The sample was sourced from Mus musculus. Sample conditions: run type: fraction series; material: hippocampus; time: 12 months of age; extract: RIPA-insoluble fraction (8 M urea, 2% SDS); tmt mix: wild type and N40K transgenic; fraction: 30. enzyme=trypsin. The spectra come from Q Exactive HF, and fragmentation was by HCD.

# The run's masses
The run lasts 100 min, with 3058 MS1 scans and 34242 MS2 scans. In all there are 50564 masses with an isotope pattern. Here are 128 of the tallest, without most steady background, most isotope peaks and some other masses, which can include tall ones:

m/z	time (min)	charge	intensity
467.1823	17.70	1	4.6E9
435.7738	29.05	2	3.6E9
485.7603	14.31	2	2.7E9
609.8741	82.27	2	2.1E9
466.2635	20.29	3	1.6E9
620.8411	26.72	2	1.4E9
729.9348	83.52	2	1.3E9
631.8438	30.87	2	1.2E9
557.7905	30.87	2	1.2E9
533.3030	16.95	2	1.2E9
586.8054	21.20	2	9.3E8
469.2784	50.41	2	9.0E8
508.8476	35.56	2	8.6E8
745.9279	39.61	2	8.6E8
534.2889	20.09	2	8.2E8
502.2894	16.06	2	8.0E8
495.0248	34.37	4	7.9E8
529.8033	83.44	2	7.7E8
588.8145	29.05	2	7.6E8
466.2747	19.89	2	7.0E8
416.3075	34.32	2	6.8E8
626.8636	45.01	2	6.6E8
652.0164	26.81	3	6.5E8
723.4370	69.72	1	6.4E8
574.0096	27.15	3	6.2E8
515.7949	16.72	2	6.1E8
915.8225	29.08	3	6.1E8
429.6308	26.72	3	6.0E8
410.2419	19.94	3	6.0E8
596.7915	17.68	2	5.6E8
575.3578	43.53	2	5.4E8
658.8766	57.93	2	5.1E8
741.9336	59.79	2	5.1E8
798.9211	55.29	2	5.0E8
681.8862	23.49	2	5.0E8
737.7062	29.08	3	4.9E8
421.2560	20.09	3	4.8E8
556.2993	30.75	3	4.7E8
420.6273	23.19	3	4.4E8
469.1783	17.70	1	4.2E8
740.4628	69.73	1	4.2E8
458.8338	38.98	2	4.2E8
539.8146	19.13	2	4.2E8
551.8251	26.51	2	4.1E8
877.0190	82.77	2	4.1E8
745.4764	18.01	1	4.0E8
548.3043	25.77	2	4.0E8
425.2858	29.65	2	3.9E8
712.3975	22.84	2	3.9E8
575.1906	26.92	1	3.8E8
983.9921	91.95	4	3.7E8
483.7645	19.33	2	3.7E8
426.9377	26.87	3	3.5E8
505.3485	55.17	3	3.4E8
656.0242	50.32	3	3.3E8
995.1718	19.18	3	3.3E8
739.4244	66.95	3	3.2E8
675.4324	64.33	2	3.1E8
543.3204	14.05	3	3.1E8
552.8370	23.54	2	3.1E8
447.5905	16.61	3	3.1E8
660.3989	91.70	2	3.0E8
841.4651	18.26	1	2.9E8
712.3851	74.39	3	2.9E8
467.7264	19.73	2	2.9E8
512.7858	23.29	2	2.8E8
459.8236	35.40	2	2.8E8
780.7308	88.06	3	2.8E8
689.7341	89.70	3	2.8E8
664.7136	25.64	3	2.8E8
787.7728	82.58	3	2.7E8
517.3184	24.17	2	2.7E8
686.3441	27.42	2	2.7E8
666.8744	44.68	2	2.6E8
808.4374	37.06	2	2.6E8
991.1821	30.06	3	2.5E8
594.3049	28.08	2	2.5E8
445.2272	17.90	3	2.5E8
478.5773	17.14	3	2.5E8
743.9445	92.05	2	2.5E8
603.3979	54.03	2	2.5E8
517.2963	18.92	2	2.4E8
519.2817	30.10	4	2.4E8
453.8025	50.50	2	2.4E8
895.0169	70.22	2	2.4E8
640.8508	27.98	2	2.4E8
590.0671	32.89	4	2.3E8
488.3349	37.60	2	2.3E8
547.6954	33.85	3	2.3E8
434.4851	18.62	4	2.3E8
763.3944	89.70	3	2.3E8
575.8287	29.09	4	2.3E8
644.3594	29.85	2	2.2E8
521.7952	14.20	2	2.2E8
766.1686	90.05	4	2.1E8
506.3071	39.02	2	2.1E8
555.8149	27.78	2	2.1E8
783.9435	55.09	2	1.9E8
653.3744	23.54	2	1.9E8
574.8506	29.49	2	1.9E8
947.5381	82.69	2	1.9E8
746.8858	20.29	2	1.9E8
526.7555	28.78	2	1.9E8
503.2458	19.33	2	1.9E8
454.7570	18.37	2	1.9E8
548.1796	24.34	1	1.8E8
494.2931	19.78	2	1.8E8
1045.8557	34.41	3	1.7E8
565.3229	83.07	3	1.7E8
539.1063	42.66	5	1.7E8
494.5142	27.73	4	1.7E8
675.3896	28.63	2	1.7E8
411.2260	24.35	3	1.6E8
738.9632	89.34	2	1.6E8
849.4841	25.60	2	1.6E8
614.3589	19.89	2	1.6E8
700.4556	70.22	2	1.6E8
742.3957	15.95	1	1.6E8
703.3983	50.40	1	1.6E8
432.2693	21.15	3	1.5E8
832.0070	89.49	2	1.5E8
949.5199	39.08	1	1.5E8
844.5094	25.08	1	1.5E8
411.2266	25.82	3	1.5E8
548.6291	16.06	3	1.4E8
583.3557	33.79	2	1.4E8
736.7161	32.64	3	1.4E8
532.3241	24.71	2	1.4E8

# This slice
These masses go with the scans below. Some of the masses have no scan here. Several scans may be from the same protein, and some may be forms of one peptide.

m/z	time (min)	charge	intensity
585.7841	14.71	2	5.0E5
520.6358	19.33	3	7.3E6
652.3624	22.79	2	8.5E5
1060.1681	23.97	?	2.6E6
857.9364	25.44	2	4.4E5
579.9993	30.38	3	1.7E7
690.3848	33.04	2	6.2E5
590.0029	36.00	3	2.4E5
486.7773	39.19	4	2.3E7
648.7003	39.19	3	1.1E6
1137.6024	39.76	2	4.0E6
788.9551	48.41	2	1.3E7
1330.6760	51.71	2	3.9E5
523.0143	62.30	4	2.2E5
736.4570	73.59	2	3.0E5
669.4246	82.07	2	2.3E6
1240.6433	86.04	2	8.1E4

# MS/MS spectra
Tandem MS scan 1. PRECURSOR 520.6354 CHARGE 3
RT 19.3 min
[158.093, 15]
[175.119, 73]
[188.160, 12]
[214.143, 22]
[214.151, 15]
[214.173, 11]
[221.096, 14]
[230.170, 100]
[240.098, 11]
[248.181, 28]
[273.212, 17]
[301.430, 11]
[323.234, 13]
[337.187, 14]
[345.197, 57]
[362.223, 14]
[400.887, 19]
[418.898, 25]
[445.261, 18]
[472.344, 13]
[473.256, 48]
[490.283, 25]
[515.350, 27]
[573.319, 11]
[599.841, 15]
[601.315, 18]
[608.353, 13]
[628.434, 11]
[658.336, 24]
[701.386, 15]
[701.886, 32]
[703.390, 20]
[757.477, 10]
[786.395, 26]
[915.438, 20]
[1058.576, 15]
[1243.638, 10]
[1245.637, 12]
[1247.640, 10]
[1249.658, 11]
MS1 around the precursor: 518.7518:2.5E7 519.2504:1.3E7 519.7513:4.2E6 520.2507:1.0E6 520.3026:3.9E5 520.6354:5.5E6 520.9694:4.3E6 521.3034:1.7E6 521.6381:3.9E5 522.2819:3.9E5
Ranked matches:
  (+229.16)-DQQGQELK(+229.16)R (0.99)
From: Oxidation resistance protein 1 (Oxr1, Q4KMM3)
Peak annotations: 175.12 (y1) | 323.23 (y3++) | 608.35 (y8++) | 345.20 (b1) | 473.26 (b2) | 601.32 (b3) | 658.34 (b4) | 786.40 (b5) | 915.44 (b6) | 158.09 (y1-NH3) | 515.35 (y2-NH3) | 628.43 (y3-NH3) | 757.48 (y4-NH3) | 599.84 (y8-NH3++) | 445.26 (a2) | 573.32 (a3) | 230.17 (intact tag)

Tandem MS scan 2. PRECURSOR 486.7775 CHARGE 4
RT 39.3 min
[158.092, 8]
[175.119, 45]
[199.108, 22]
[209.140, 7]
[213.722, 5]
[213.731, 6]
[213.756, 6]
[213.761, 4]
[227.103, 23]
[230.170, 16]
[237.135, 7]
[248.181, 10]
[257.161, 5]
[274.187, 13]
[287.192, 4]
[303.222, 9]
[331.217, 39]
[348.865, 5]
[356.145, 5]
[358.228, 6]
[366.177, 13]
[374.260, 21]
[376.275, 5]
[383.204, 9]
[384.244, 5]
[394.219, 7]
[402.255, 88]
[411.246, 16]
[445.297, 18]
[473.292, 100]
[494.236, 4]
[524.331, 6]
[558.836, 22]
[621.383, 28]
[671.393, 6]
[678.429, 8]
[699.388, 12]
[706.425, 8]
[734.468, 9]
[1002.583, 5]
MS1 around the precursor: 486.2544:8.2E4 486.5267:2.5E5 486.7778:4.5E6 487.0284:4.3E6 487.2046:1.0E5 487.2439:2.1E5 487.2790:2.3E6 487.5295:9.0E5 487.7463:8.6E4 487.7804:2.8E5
Ranked matches:
  (+229.16)-TAAPEEPERLPLHVR (0.99)
From: SH3 and multiple ankyrin repeat domains protein 1 (Shank1, D3YZU1)
Peak annotations: 175.12 (y1) | 274.19 (y2) | 411.25 (y3) | 524.33 (y4) | 621.38 (y5) | 734.47 (y6) | 558.84 (y9++) | 331.22 (b1) | 402.26 (b2) | 473.29 (b3) | 699.39 (b5) | 158.09 (y1-NH3) | 257.16 (y2-NH3) | 394.22 (y3-NH3) | 1002.58 (y8-NH3) | 384.24 (b2-H2O) | 303.22 (a1) | 374.26 (a2) | 445.30 (a3) | 671.39 (a5) | 199.11 (internal PE-CO) | 209.14 (internal HV-CO) | 227.10 (internal PE) | 237.14 (internal HV) | 356.15 (internal PEE) | 383.20 (internal PER) | 706.43 (internal PERLPL) | 230.17 (intact tag)

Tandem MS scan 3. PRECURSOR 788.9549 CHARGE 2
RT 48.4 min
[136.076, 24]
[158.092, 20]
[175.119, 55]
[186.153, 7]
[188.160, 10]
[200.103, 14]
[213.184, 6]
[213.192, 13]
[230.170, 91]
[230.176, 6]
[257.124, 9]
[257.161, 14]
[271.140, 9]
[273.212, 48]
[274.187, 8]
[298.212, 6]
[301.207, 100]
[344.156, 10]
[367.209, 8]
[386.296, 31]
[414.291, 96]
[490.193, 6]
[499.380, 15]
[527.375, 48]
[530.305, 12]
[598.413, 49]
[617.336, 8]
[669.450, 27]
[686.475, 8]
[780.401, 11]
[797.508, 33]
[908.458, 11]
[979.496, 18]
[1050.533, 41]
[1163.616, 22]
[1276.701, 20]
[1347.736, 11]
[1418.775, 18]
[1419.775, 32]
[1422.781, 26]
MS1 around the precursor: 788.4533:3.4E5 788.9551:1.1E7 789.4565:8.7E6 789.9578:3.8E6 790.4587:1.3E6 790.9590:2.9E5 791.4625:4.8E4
Ranked matches:
  (+229.16)-ALIAAQYSGAQVR (0.99)
From: Elongation factor 1-gamma (Eef1g, Q9D8N0)
Peak annotations: 175.12 (y1) | 274.19 (y2) | 530.31 (y5) | 617.34 (y6) | 780.40 (y7) | 908.46 (y8) | 979.50 (y9) | 1050.53 (y10) | 1163.62 (y11) | 1276.70 (y12) | 301.21 (b1) | 414.29 (b2) | 527.38 (b3) | 598.41 (b4) | 669.45 (b5) | 797.51 (b6) | 158.09 (y1-NH3) | 257.16 (y2-NH3) | 273.21 (a1) | 386.30 (a2) | 499.38 (a3) | 200.10 (internal AQ) | 257.12 (internal GAQ) | 271.14 (internal AAQ) | 298.21 (internal LIA) | 344.16 (internal SGAQ) | 136.08 (imm(Y)) | 230.17 (intact tag)

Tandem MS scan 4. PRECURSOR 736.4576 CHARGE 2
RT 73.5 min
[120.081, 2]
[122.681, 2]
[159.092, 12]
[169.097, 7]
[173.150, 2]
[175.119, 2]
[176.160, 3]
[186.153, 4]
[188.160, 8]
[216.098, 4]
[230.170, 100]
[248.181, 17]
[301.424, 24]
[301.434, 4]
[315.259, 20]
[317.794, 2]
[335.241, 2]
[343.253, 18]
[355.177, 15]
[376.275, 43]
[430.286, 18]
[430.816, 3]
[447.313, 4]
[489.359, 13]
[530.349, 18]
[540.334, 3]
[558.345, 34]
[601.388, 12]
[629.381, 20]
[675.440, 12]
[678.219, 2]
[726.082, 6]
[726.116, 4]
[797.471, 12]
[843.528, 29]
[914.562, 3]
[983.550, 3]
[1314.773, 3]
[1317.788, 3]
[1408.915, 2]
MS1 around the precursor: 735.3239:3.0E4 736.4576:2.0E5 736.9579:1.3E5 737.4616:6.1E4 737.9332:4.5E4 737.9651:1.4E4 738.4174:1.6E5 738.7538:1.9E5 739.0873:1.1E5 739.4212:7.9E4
Ranked matches:
  (+229.16)-LSQAPAWIK(+229.16) (0.99)
From: Ankyrin repeat domain-containing protein 34B (Ankrd34b, Q3UUF8)
Peak annotations: 376.28 (y1) | 489.36 (y2) | 675.44 (y3) | 843.53 (y5) | 914.56 (y6) | 343.25 (b1) | 430.29 (b2) | 558.35 (b3) | 629.38 (b4) | 797.47 (b6) | 983.55 (b7) | 540.33 (b3-H2O) | 315.26 (a1) | 530.35 (a3) | 601.39 (a4) | 169.10 (internal AP) | 216.10 (internal SQ) | 355.18 (internal PAW) | 159.09 (imm(W)) | 230.17 (intact tag)

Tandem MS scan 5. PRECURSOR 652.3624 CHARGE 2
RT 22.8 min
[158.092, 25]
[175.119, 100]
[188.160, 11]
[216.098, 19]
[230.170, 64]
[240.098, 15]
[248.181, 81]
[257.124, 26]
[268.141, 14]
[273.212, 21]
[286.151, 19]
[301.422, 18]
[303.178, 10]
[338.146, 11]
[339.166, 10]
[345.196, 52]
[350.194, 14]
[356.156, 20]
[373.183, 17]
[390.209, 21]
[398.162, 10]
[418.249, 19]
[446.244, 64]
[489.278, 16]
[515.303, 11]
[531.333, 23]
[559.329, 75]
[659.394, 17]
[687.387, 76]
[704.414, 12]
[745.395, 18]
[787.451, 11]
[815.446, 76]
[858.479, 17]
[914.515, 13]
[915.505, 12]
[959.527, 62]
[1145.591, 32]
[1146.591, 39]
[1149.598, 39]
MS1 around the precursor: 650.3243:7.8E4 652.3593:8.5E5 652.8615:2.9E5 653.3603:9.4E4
Ranked matches:
  (+229.16)-DTIQQVSQR (0.99)
From: Oxidation resistance protein 1 (Oxr1, Q4KMM3)
Peak annotations: 175.12 (y1) | 303.18 (y2) | 390.21 (y3) | 489.28 (y4) | 745.40 (y6) | 858.48 (y7) | 959.53 (y8) | 345.20 (b1) | 446.24 (b2) | 559.33 (b3) | 687.39 (b4) | 815.45 (b5) | 914.52 (b6) | 158.09 (y1-NH3) | 286.15 (y2-NH3) | 373.18 (y3-NH3) | 418.25 (a2) | 531.33 (a3) | 659.39 (a4) | 787.45 (a5) | 216.10 (internal SQ) | 257.12 (internal QQ) | 230.17 (intact tag)

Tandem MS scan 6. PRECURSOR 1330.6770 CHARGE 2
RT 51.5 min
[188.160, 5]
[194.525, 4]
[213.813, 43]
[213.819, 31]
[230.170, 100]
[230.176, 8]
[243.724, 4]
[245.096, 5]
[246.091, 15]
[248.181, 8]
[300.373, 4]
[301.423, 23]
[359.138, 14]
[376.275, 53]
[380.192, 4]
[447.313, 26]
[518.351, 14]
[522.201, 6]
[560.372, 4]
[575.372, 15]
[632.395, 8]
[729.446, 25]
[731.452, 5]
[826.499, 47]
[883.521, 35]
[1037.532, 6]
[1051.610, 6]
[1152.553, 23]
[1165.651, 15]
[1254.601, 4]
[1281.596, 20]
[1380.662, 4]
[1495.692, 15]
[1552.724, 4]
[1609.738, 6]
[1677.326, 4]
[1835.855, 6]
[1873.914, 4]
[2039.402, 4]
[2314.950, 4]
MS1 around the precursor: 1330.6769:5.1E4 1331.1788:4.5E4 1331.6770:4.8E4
Ranked matches:
  (+42.01)-AMNYSAK(+229.16)DEVDGGPAGPPGGAAK(+229.16) (0.99)
From: Cell cycle control protein 50A (Tmem30a, Q8VEK0)
Peak annotations: 376.28 (y1) | 447.31 (y2) | 518.35 (y3) | 575.37 (y4) | 632.40 (y5) | 729.45 (y6) | 826.50 (y7) | 883.52 (y8) | 1051.61 (y10) | 1165.65 (y12) | 245.10 (b2) | 359.14 (b3) | 522.20 (b4) | 1037.53 (b7) | 1152.55 (b8) | 1281.60 (b9) | 1380.66 (b10) | 1495.69 (b11) | 1552.72 (b12) | 1609.74 (b13) | 246.09 (internal MN) | 380.19 (internal PPGGA) | 230.17 (intact tag)

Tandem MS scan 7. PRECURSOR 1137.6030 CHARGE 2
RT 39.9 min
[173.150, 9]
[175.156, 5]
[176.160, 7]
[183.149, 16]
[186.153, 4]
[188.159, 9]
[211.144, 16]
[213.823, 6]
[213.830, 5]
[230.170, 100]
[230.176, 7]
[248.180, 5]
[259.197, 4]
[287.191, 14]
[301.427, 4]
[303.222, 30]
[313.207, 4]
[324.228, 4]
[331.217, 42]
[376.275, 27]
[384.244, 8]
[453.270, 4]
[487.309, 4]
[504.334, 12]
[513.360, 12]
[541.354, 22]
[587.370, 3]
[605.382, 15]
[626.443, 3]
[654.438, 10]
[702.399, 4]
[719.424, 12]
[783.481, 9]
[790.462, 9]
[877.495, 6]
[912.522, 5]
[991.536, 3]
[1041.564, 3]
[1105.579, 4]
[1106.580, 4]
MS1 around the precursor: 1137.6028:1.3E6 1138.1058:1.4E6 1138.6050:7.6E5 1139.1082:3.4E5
Ranked matches:
  (+229.16)-TPIIEEEQNNSANTQK(+229.16) (0.99)
From: Oxidation resistance protein 1 (Oxr1, Q4KMM3)
Peak annotations: 376.28 (y1) | 504.33 (y2) | 605.38 (y3) | 719.42 (y4) | 790.46 (y5) | 877.50 (y6) | 991.54 (y7) | 1105.58 (y8) | 331.22 (b1) | 541.35 (b3) | 654.44 (b4) | 783.48 (b5) | 912.52 (b6) | 1041.56 (b7) | 487.31 (y2-NH3) | 587.37 (y3-H2O) | 702.40 (y4-NH3) | 303.22 (a1) | 513.36 (a3) | 626.44 (a4) | 183.15 (internal PI-CO) | 211.14 (internal PI) | 324.23 (internal PII) | 453.27 (internal PIIE) | 230.17 (intact tag) | 1106.58 (y8 isotope)

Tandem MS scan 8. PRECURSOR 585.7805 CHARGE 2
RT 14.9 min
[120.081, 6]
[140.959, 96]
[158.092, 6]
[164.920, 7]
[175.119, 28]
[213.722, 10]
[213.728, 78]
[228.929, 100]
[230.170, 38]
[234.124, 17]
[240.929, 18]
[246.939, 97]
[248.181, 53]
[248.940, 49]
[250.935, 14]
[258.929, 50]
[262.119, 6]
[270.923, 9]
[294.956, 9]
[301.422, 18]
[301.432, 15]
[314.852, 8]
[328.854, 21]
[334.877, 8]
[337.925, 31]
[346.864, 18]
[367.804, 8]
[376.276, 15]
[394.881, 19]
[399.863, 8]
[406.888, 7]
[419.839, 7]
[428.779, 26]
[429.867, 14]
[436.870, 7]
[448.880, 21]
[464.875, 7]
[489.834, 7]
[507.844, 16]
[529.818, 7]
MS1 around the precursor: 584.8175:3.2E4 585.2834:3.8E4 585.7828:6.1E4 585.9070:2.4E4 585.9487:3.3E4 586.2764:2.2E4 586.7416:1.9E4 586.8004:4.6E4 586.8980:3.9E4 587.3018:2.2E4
Ranked matches: no peptide assigned

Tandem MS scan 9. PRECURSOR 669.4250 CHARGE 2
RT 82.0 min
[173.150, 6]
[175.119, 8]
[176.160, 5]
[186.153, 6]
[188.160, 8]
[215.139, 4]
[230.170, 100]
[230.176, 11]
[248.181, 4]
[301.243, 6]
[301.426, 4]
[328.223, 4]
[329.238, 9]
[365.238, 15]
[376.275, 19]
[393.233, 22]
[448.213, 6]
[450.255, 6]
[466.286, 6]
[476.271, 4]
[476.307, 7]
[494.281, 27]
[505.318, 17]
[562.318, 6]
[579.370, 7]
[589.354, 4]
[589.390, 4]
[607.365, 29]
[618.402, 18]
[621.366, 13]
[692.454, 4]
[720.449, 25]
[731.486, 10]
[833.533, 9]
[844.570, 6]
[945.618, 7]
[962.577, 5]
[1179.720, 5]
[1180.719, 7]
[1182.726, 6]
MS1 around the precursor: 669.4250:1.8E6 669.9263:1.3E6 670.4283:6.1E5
Ranked matches:
  (+229.16)-YTLLLEK(+229.16) (0.99)
From: Nucleolar protein 11 (Nol11, Q8BJW5)
Peak annotations: 376.28 (y1) | 505.32 (y2) | 618.40 (y3) | 731.49 (y4) | 844.57 (y5) | 945.62 (y6) | 393.23 (b1) | 494.28 (b2) | 607.37 (b3) | 720.45 (b4) | 833.53 (b5) | 962.58 (b6) | 476.27 (b2-H2O) | 589.35 (b3-H2O) | 365.24 (a1) | 466.29 (a2) | 579.37 (a3) | 692.45 (a4) | 215.14 (internal TL) | 328.22 (internal TLL) | 230.17 (intact tag)

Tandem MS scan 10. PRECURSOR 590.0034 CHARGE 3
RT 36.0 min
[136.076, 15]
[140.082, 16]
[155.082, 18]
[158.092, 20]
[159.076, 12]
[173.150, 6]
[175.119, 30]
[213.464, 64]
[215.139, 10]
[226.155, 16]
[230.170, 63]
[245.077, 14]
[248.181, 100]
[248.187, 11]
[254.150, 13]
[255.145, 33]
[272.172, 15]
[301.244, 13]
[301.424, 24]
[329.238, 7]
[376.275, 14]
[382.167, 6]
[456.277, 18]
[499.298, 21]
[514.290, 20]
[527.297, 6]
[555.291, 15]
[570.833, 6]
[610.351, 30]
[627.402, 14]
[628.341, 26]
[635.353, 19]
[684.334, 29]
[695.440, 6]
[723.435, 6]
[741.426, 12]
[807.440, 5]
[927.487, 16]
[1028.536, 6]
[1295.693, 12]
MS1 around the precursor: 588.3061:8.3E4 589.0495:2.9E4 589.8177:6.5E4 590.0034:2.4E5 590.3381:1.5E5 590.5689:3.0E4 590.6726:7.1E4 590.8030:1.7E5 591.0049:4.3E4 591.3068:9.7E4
Ranked matches:
  (+229.16)-SRPGITGEIEVQPR (0.99)
From: Nucleosome assembly protein 1-like 3 (Nap1l3, Q794H2)
Peak annotations: 175.12 (y1) | 272.17 (y2) | 499.30 (y4) | 628.34 (y5) | 741.43 (y6) | 927.49 (y8) | 1028.54 (y9) | 1295.69 (y12) | 514.29 (b8++) | 570.83 (b9++) | 635.35 (b10++) | 158.09 (y1-NH3) | 255.15 (y2-NH3) | 456.28 (b2-NH3) | 610.35 (b4-NH3) | 723.44 (b5-NH3) | 230.17 (intact tag)

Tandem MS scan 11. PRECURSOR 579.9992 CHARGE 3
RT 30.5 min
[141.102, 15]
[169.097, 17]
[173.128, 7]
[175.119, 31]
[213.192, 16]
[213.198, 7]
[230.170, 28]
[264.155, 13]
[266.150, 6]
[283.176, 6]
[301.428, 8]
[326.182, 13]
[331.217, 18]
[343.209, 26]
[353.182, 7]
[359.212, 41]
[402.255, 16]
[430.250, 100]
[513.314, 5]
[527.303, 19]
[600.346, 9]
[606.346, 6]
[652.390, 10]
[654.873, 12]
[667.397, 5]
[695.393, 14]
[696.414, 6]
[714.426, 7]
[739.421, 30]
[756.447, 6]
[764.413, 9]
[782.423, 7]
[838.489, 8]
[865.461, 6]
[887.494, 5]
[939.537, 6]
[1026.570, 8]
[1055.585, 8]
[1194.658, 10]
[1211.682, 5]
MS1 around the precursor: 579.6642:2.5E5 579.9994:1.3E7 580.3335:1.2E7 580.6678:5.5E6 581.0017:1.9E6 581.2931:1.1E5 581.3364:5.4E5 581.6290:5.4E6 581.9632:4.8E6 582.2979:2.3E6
Ranked matches:
  (+229.16)-EAPPASTVSGIRPAR (0.99)
From: Oxidation resistance protein 1 (Oxr1, Q4KMM3)
Peak annotations: 175.12 (y1) | 343.21 (y3) | 756.45 (y7) | 1211.68 (y12) | 606.35 (y12++) | 654.87 (y13++) | 359.21 (b1) | 430.25 (b2) | 527.30 (b3) | 695.39 (b5) | 782.42 (b6) | 326.18 (y3-NH3) | 652.39 (y6-NH3) | 739.42 (y7-NH3) | 838.49 (y8-NH3) | 939.54 (y9-NH3) | 1026.57 (y10-NH3) | 1194.66 (y12-NH3) | 764.41 (b6-H2O) | 865.46 (b7-H2O) | 331.22 (a1) | 402.26 (a2) | 667.40 (a5) | 141.10 (internal AP-CO) | 169.10 (internal AP) | 266.15 (internal APP) | 353.18 (internal PPAS) | 230.17 (intact tag)

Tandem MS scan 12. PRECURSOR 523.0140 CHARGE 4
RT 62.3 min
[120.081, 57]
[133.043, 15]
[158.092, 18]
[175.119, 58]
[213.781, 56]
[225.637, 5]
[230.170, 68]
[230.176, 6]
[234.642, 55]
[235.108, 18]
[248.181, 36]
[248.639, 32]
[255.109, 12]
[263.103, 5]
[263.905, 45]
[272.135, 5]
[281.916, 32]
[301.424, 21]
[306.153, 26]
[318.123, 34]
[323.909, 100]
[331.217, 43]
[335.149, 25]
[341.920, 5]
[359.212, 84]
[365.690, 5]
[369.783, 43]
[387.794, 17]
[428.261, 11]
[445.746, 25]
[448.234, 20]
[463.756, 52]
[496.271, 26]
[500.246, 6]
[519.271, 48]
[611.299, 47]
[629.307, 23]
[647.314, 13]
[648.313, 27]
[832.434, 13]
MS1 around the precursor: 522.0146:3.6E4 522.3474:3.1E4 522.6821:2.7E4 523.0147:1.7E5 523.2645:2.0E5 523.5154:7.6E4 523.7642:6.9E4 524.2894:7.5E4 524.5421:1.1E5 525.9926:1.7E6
Ranked matches:
  (+229.16)-EHDFLDRDAIEALC(+57.02)R (0.99)
From: Rho GTPase-activating protein 7 (Dlc1, Q9R0Z9)
Peak annotations: 175.12 (y1) | 335.15 (y2) | 448.23 (y3) | 519.27 (y4) | 648.31 (y5) | 832.43 (y7) | 359.21 (b1) | 496.27 (b2) | 248.64 (b2++) | 611.30 (b3) | 306.15 (b3++) | 629.31 (b8++) | 158.09 (y1-NH3) | 318.12 (y2-NH3) | 331.22 (a1) | 235.11 (internal DF-CO) | 263.10 (internal DF) | 272.14 (internal DR) | 500.25 (internal LDRD) | 120.08 (imm(F)) | 133.04 (imm(C(cam))) | 230.17 (intact tag)

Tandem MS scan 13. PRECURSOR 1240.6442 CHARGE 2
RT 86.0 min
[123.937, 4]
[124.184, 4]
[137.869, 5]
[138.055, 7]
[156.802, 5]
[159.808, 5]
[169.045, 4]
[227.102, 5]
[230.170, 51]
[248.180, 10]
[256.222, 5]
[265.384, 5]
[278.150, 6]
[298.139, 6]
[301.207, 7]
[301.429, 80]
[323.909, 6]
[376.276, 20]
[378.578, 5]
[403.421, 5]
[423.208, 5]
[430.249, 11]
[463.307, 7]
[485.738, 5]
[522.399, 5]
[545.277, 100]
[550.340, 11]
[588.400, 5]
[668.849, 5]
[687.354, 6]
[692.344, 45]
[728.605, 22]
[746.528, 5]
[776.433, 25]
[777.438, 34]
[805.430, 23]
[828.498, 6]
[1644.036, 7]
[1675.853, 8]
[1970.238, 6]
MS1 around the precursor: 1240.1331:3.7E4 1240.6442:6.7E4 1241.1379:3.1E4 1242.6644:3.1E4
Ranked matches:
  (+229.16)-AEDFLPEAASLSENPESSK(+229.16) with an M+1 precursor (0.98)
From: Bridge-like lipid transfer protein family member 3B (Bltp3b, A2RSJ4)
Peak annotations: 376.28 (y1) | 463.31 (y2) | 550.34 (y3) | 776.43 (y5) | 301.21 (b1) | 430.25 (b2) | 545.28 (b3) | 692.34 (b4) | 805.43 (b5) | 777.44 (a5) | 227.10 (internal PE) | 298.14 (internal PEA) | 230.17 (intact tag)

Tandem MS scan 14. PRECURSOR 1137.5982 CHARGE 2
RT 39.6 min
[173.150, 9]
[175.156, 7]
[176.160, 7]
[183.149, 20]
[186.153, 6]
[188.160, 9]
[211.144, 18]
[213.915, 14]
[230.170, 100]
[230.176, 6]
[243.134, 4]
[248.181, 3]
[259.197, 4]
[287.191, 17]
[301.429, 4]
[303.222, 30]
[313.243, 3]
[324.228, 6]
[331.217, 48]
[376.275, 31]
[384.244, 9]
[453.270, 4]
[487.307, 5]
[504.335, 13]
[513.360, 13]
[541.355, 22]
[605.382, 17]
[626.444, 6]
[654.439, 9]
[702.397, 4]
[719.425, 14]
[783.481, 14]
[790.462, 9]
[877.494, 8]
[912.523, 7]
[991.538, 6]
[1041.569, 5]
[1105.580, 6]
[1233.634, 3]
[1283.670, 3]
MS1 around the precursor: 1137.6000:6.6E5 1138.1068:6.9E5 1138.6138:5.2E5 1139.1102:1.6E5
Same precursor as scan 7 and at about the same time. The peaks in common include scan 7's y1, y2, y3, y4, y5, y6, y7 and y8.
Ranked matches:
  (+229.16)-TPIIEEEQNNSANTQK(+229.16) (0.90)
From: Oxidation resistance protein 1 (Oxr1, Q4KMM3)
Peak annotations: 376.28 (y1) | 504.34 (y2) | 605.38 (y3) | 719.43 (y4) | 790.46 (y5) | 877.49 (y6) | 991.54 (y7) | 1105.58 (y8) | 1233.63 (y9) | 331.22 (b1) | 541.36 (b3) | 654.44 (b4) | 783.48 (b5) | 912.52 (b6) | 1041.57 (b7) | 1283.67 (b9) | 487.31 (y2-NH3) | 702.40 (y4-NH3) | 303.22 (a1) | 513.36 (a3) | 626.44 (a4) | 183.15 (internal PI-CO) | 211.14 (internal PI) | 243.13 (internal IE) | 324.23 (internal PII) | 453.27 (internal PIIE) | 230.17 (intact tag)

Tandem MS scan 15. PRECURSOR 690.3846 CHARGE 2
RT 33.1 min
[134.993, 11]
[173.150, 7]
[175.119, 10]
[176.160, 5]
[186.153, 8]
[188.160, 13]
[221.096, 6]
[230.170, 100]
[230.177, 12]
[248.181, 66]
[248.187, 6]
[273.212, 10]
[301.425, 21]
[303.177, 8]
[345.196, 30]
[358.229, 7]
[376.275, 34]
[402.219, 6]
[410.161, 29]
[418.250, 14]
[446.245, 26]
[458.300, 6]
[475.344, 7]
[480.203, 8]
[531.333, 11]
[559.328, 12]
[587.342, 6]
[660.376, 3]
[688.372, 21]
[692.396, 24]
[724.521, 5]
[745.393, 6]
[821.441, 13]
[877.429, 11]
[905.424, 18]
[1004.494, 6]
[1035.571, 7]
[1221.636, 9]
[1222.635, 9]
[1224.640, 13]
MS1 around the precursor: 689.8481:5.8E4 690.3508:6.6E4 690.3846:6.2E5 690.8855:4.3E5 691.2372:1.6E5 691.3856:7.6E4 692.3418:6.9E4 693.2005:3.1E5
Ranked matches:
  (+229.16)-DTIEGC(+57.02)VK(+229.16) (0.99)
From: Coiled-coil domain-containing protein 81 (Ccdc81, Q9D5W4)
Peak annotations: 376.28 (y1) | 475.34 (y2) | 692.40 (y4) | 821.44 (y5) | 1035.57 (y7) | 345.20 (b1) | 446.25 (b2) | 559.33 (b3) | 688.37 (b4) | 745.39 (b5) | 905.42 (b6) | 1004.49 (b7) | 402.22 (y5-H2O++) | 418.25 (a2) | 531.33 (a3) | 660.38 (a4) | 877.43 (a6) | 230.17 (intact tag)

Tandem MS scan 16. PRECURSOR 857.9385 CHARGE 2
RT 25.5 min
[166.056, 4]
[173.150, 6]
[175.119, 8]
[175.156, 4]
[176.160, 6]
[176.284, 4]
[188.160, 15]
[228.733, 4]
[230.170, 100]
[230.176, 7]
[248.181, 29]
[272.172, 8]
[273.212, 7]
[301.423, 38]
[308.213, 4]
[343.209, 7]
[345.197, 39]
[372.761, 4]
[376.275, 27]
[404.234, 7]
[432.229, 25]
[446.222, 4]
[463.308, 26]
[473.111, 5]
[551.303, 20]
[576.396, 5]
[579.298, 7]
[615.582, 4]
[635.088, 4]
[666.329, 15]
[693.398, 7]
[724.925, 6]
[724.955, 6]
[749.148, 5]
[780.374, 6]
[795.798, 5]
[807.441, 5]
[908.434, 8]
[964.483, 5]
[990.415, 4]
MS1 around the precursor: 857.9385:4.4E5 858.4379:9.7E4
Ranked matches:
  (+229.16)-DSFSNQNTESK(+229.16) (0.99)
From: Rho GTPase-activating protein 7 (Dlc1, Q9R0Z9)
Peak annotations: 376.28 (y1) | 463.31 (y2) | 693.40 (y4) | 807.44 (y5) | 345.20 (b1) | 432.23 (b2) | 579.30 (b3) | 666.33 (b4) | 780.37 (b5) | 908.43 (b6) | 404.23 (a2) | 551.30 (a3) | 230.17 (intact tag)

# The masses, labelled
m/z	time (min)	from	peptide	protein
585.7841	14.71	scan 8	unassigned	-
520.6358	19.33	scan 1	(+229.16)-DQQGQELK(+229.16)R	Oxr1
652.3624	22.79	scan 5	(+229.16)-DTIQQVSQR	Oxr1
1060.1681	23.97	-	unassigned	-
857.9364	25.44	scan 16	(+229.16)-DSFSNQNTESK(+229.16)	Dlc1
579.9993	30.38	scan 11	(+229.16)-EAPPASTVSGIRPAR	Oxr1
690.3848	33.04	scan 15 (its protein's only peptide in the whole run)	(+229.16)-DTIEGC(+57.02)VK(+229.16)	Ccdc81 (rests on one peptide)
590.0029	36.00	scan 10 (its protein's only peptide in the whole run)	(+229.16)-SRPGITGEIEVQPR	Nap1l3 (rests on one peptide)
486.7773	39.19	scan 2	(+229.16)-TAAPEEPERLPLHVR	Shank1
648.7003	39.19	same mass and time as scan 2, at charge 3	(+229.16)-TAAPEEPERLPLHVR	Shank1
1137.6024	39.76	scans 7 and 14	(+229.16)-TPIIEEEQNNSANTQK(+229.16)	Oxr1
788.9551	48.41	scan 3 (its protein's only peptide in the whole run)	(+229.16)-ALIAAQYSGAQVR	Eef1g (rests on one peptide)
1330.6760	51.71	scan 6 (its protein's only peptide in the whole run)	(+42.01)-AMNYSAK(+229.16)DEVDGGPAGPPGGAAK(+229.16)	Tmem30a (rests on one peptide)
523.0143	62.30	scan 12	(+229.16)-EHDFLDRDAIEALC(+57.02)R	Dlc1
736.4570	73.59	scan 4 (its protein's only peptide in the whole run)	(+229.16)-LSQAPAWIK(+229.16)	Ankrd34b (rests on one peptide)
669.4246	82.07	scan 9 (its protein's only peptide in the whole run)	(+229.16)-YTLLLEK(+229.16)	Nol11 (rests on one peptide)
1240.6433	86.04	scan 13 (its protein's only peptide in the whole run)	(+229.16)-AEDFLPEAASLSENPESSK(+229.16) with an M+1 precursor	Bltp3b (rests on one peptide)

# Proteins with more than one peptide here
- Scans 1, 5, 7, 11 and 14: 4 peptides of Oxidation resistance protein 1 (Oxr1, Q4KMM3). These scans cover residues 44-59, 184-198, 478-486 and 512-520 of its 866 residues.
- Scans 12 and 16: 2 peptides of Rho GTPase-activating protein 7 (Dlc1, Q9R0Z9). These scans cover residues 50-64 and 1077-1087 of its 1092 residues.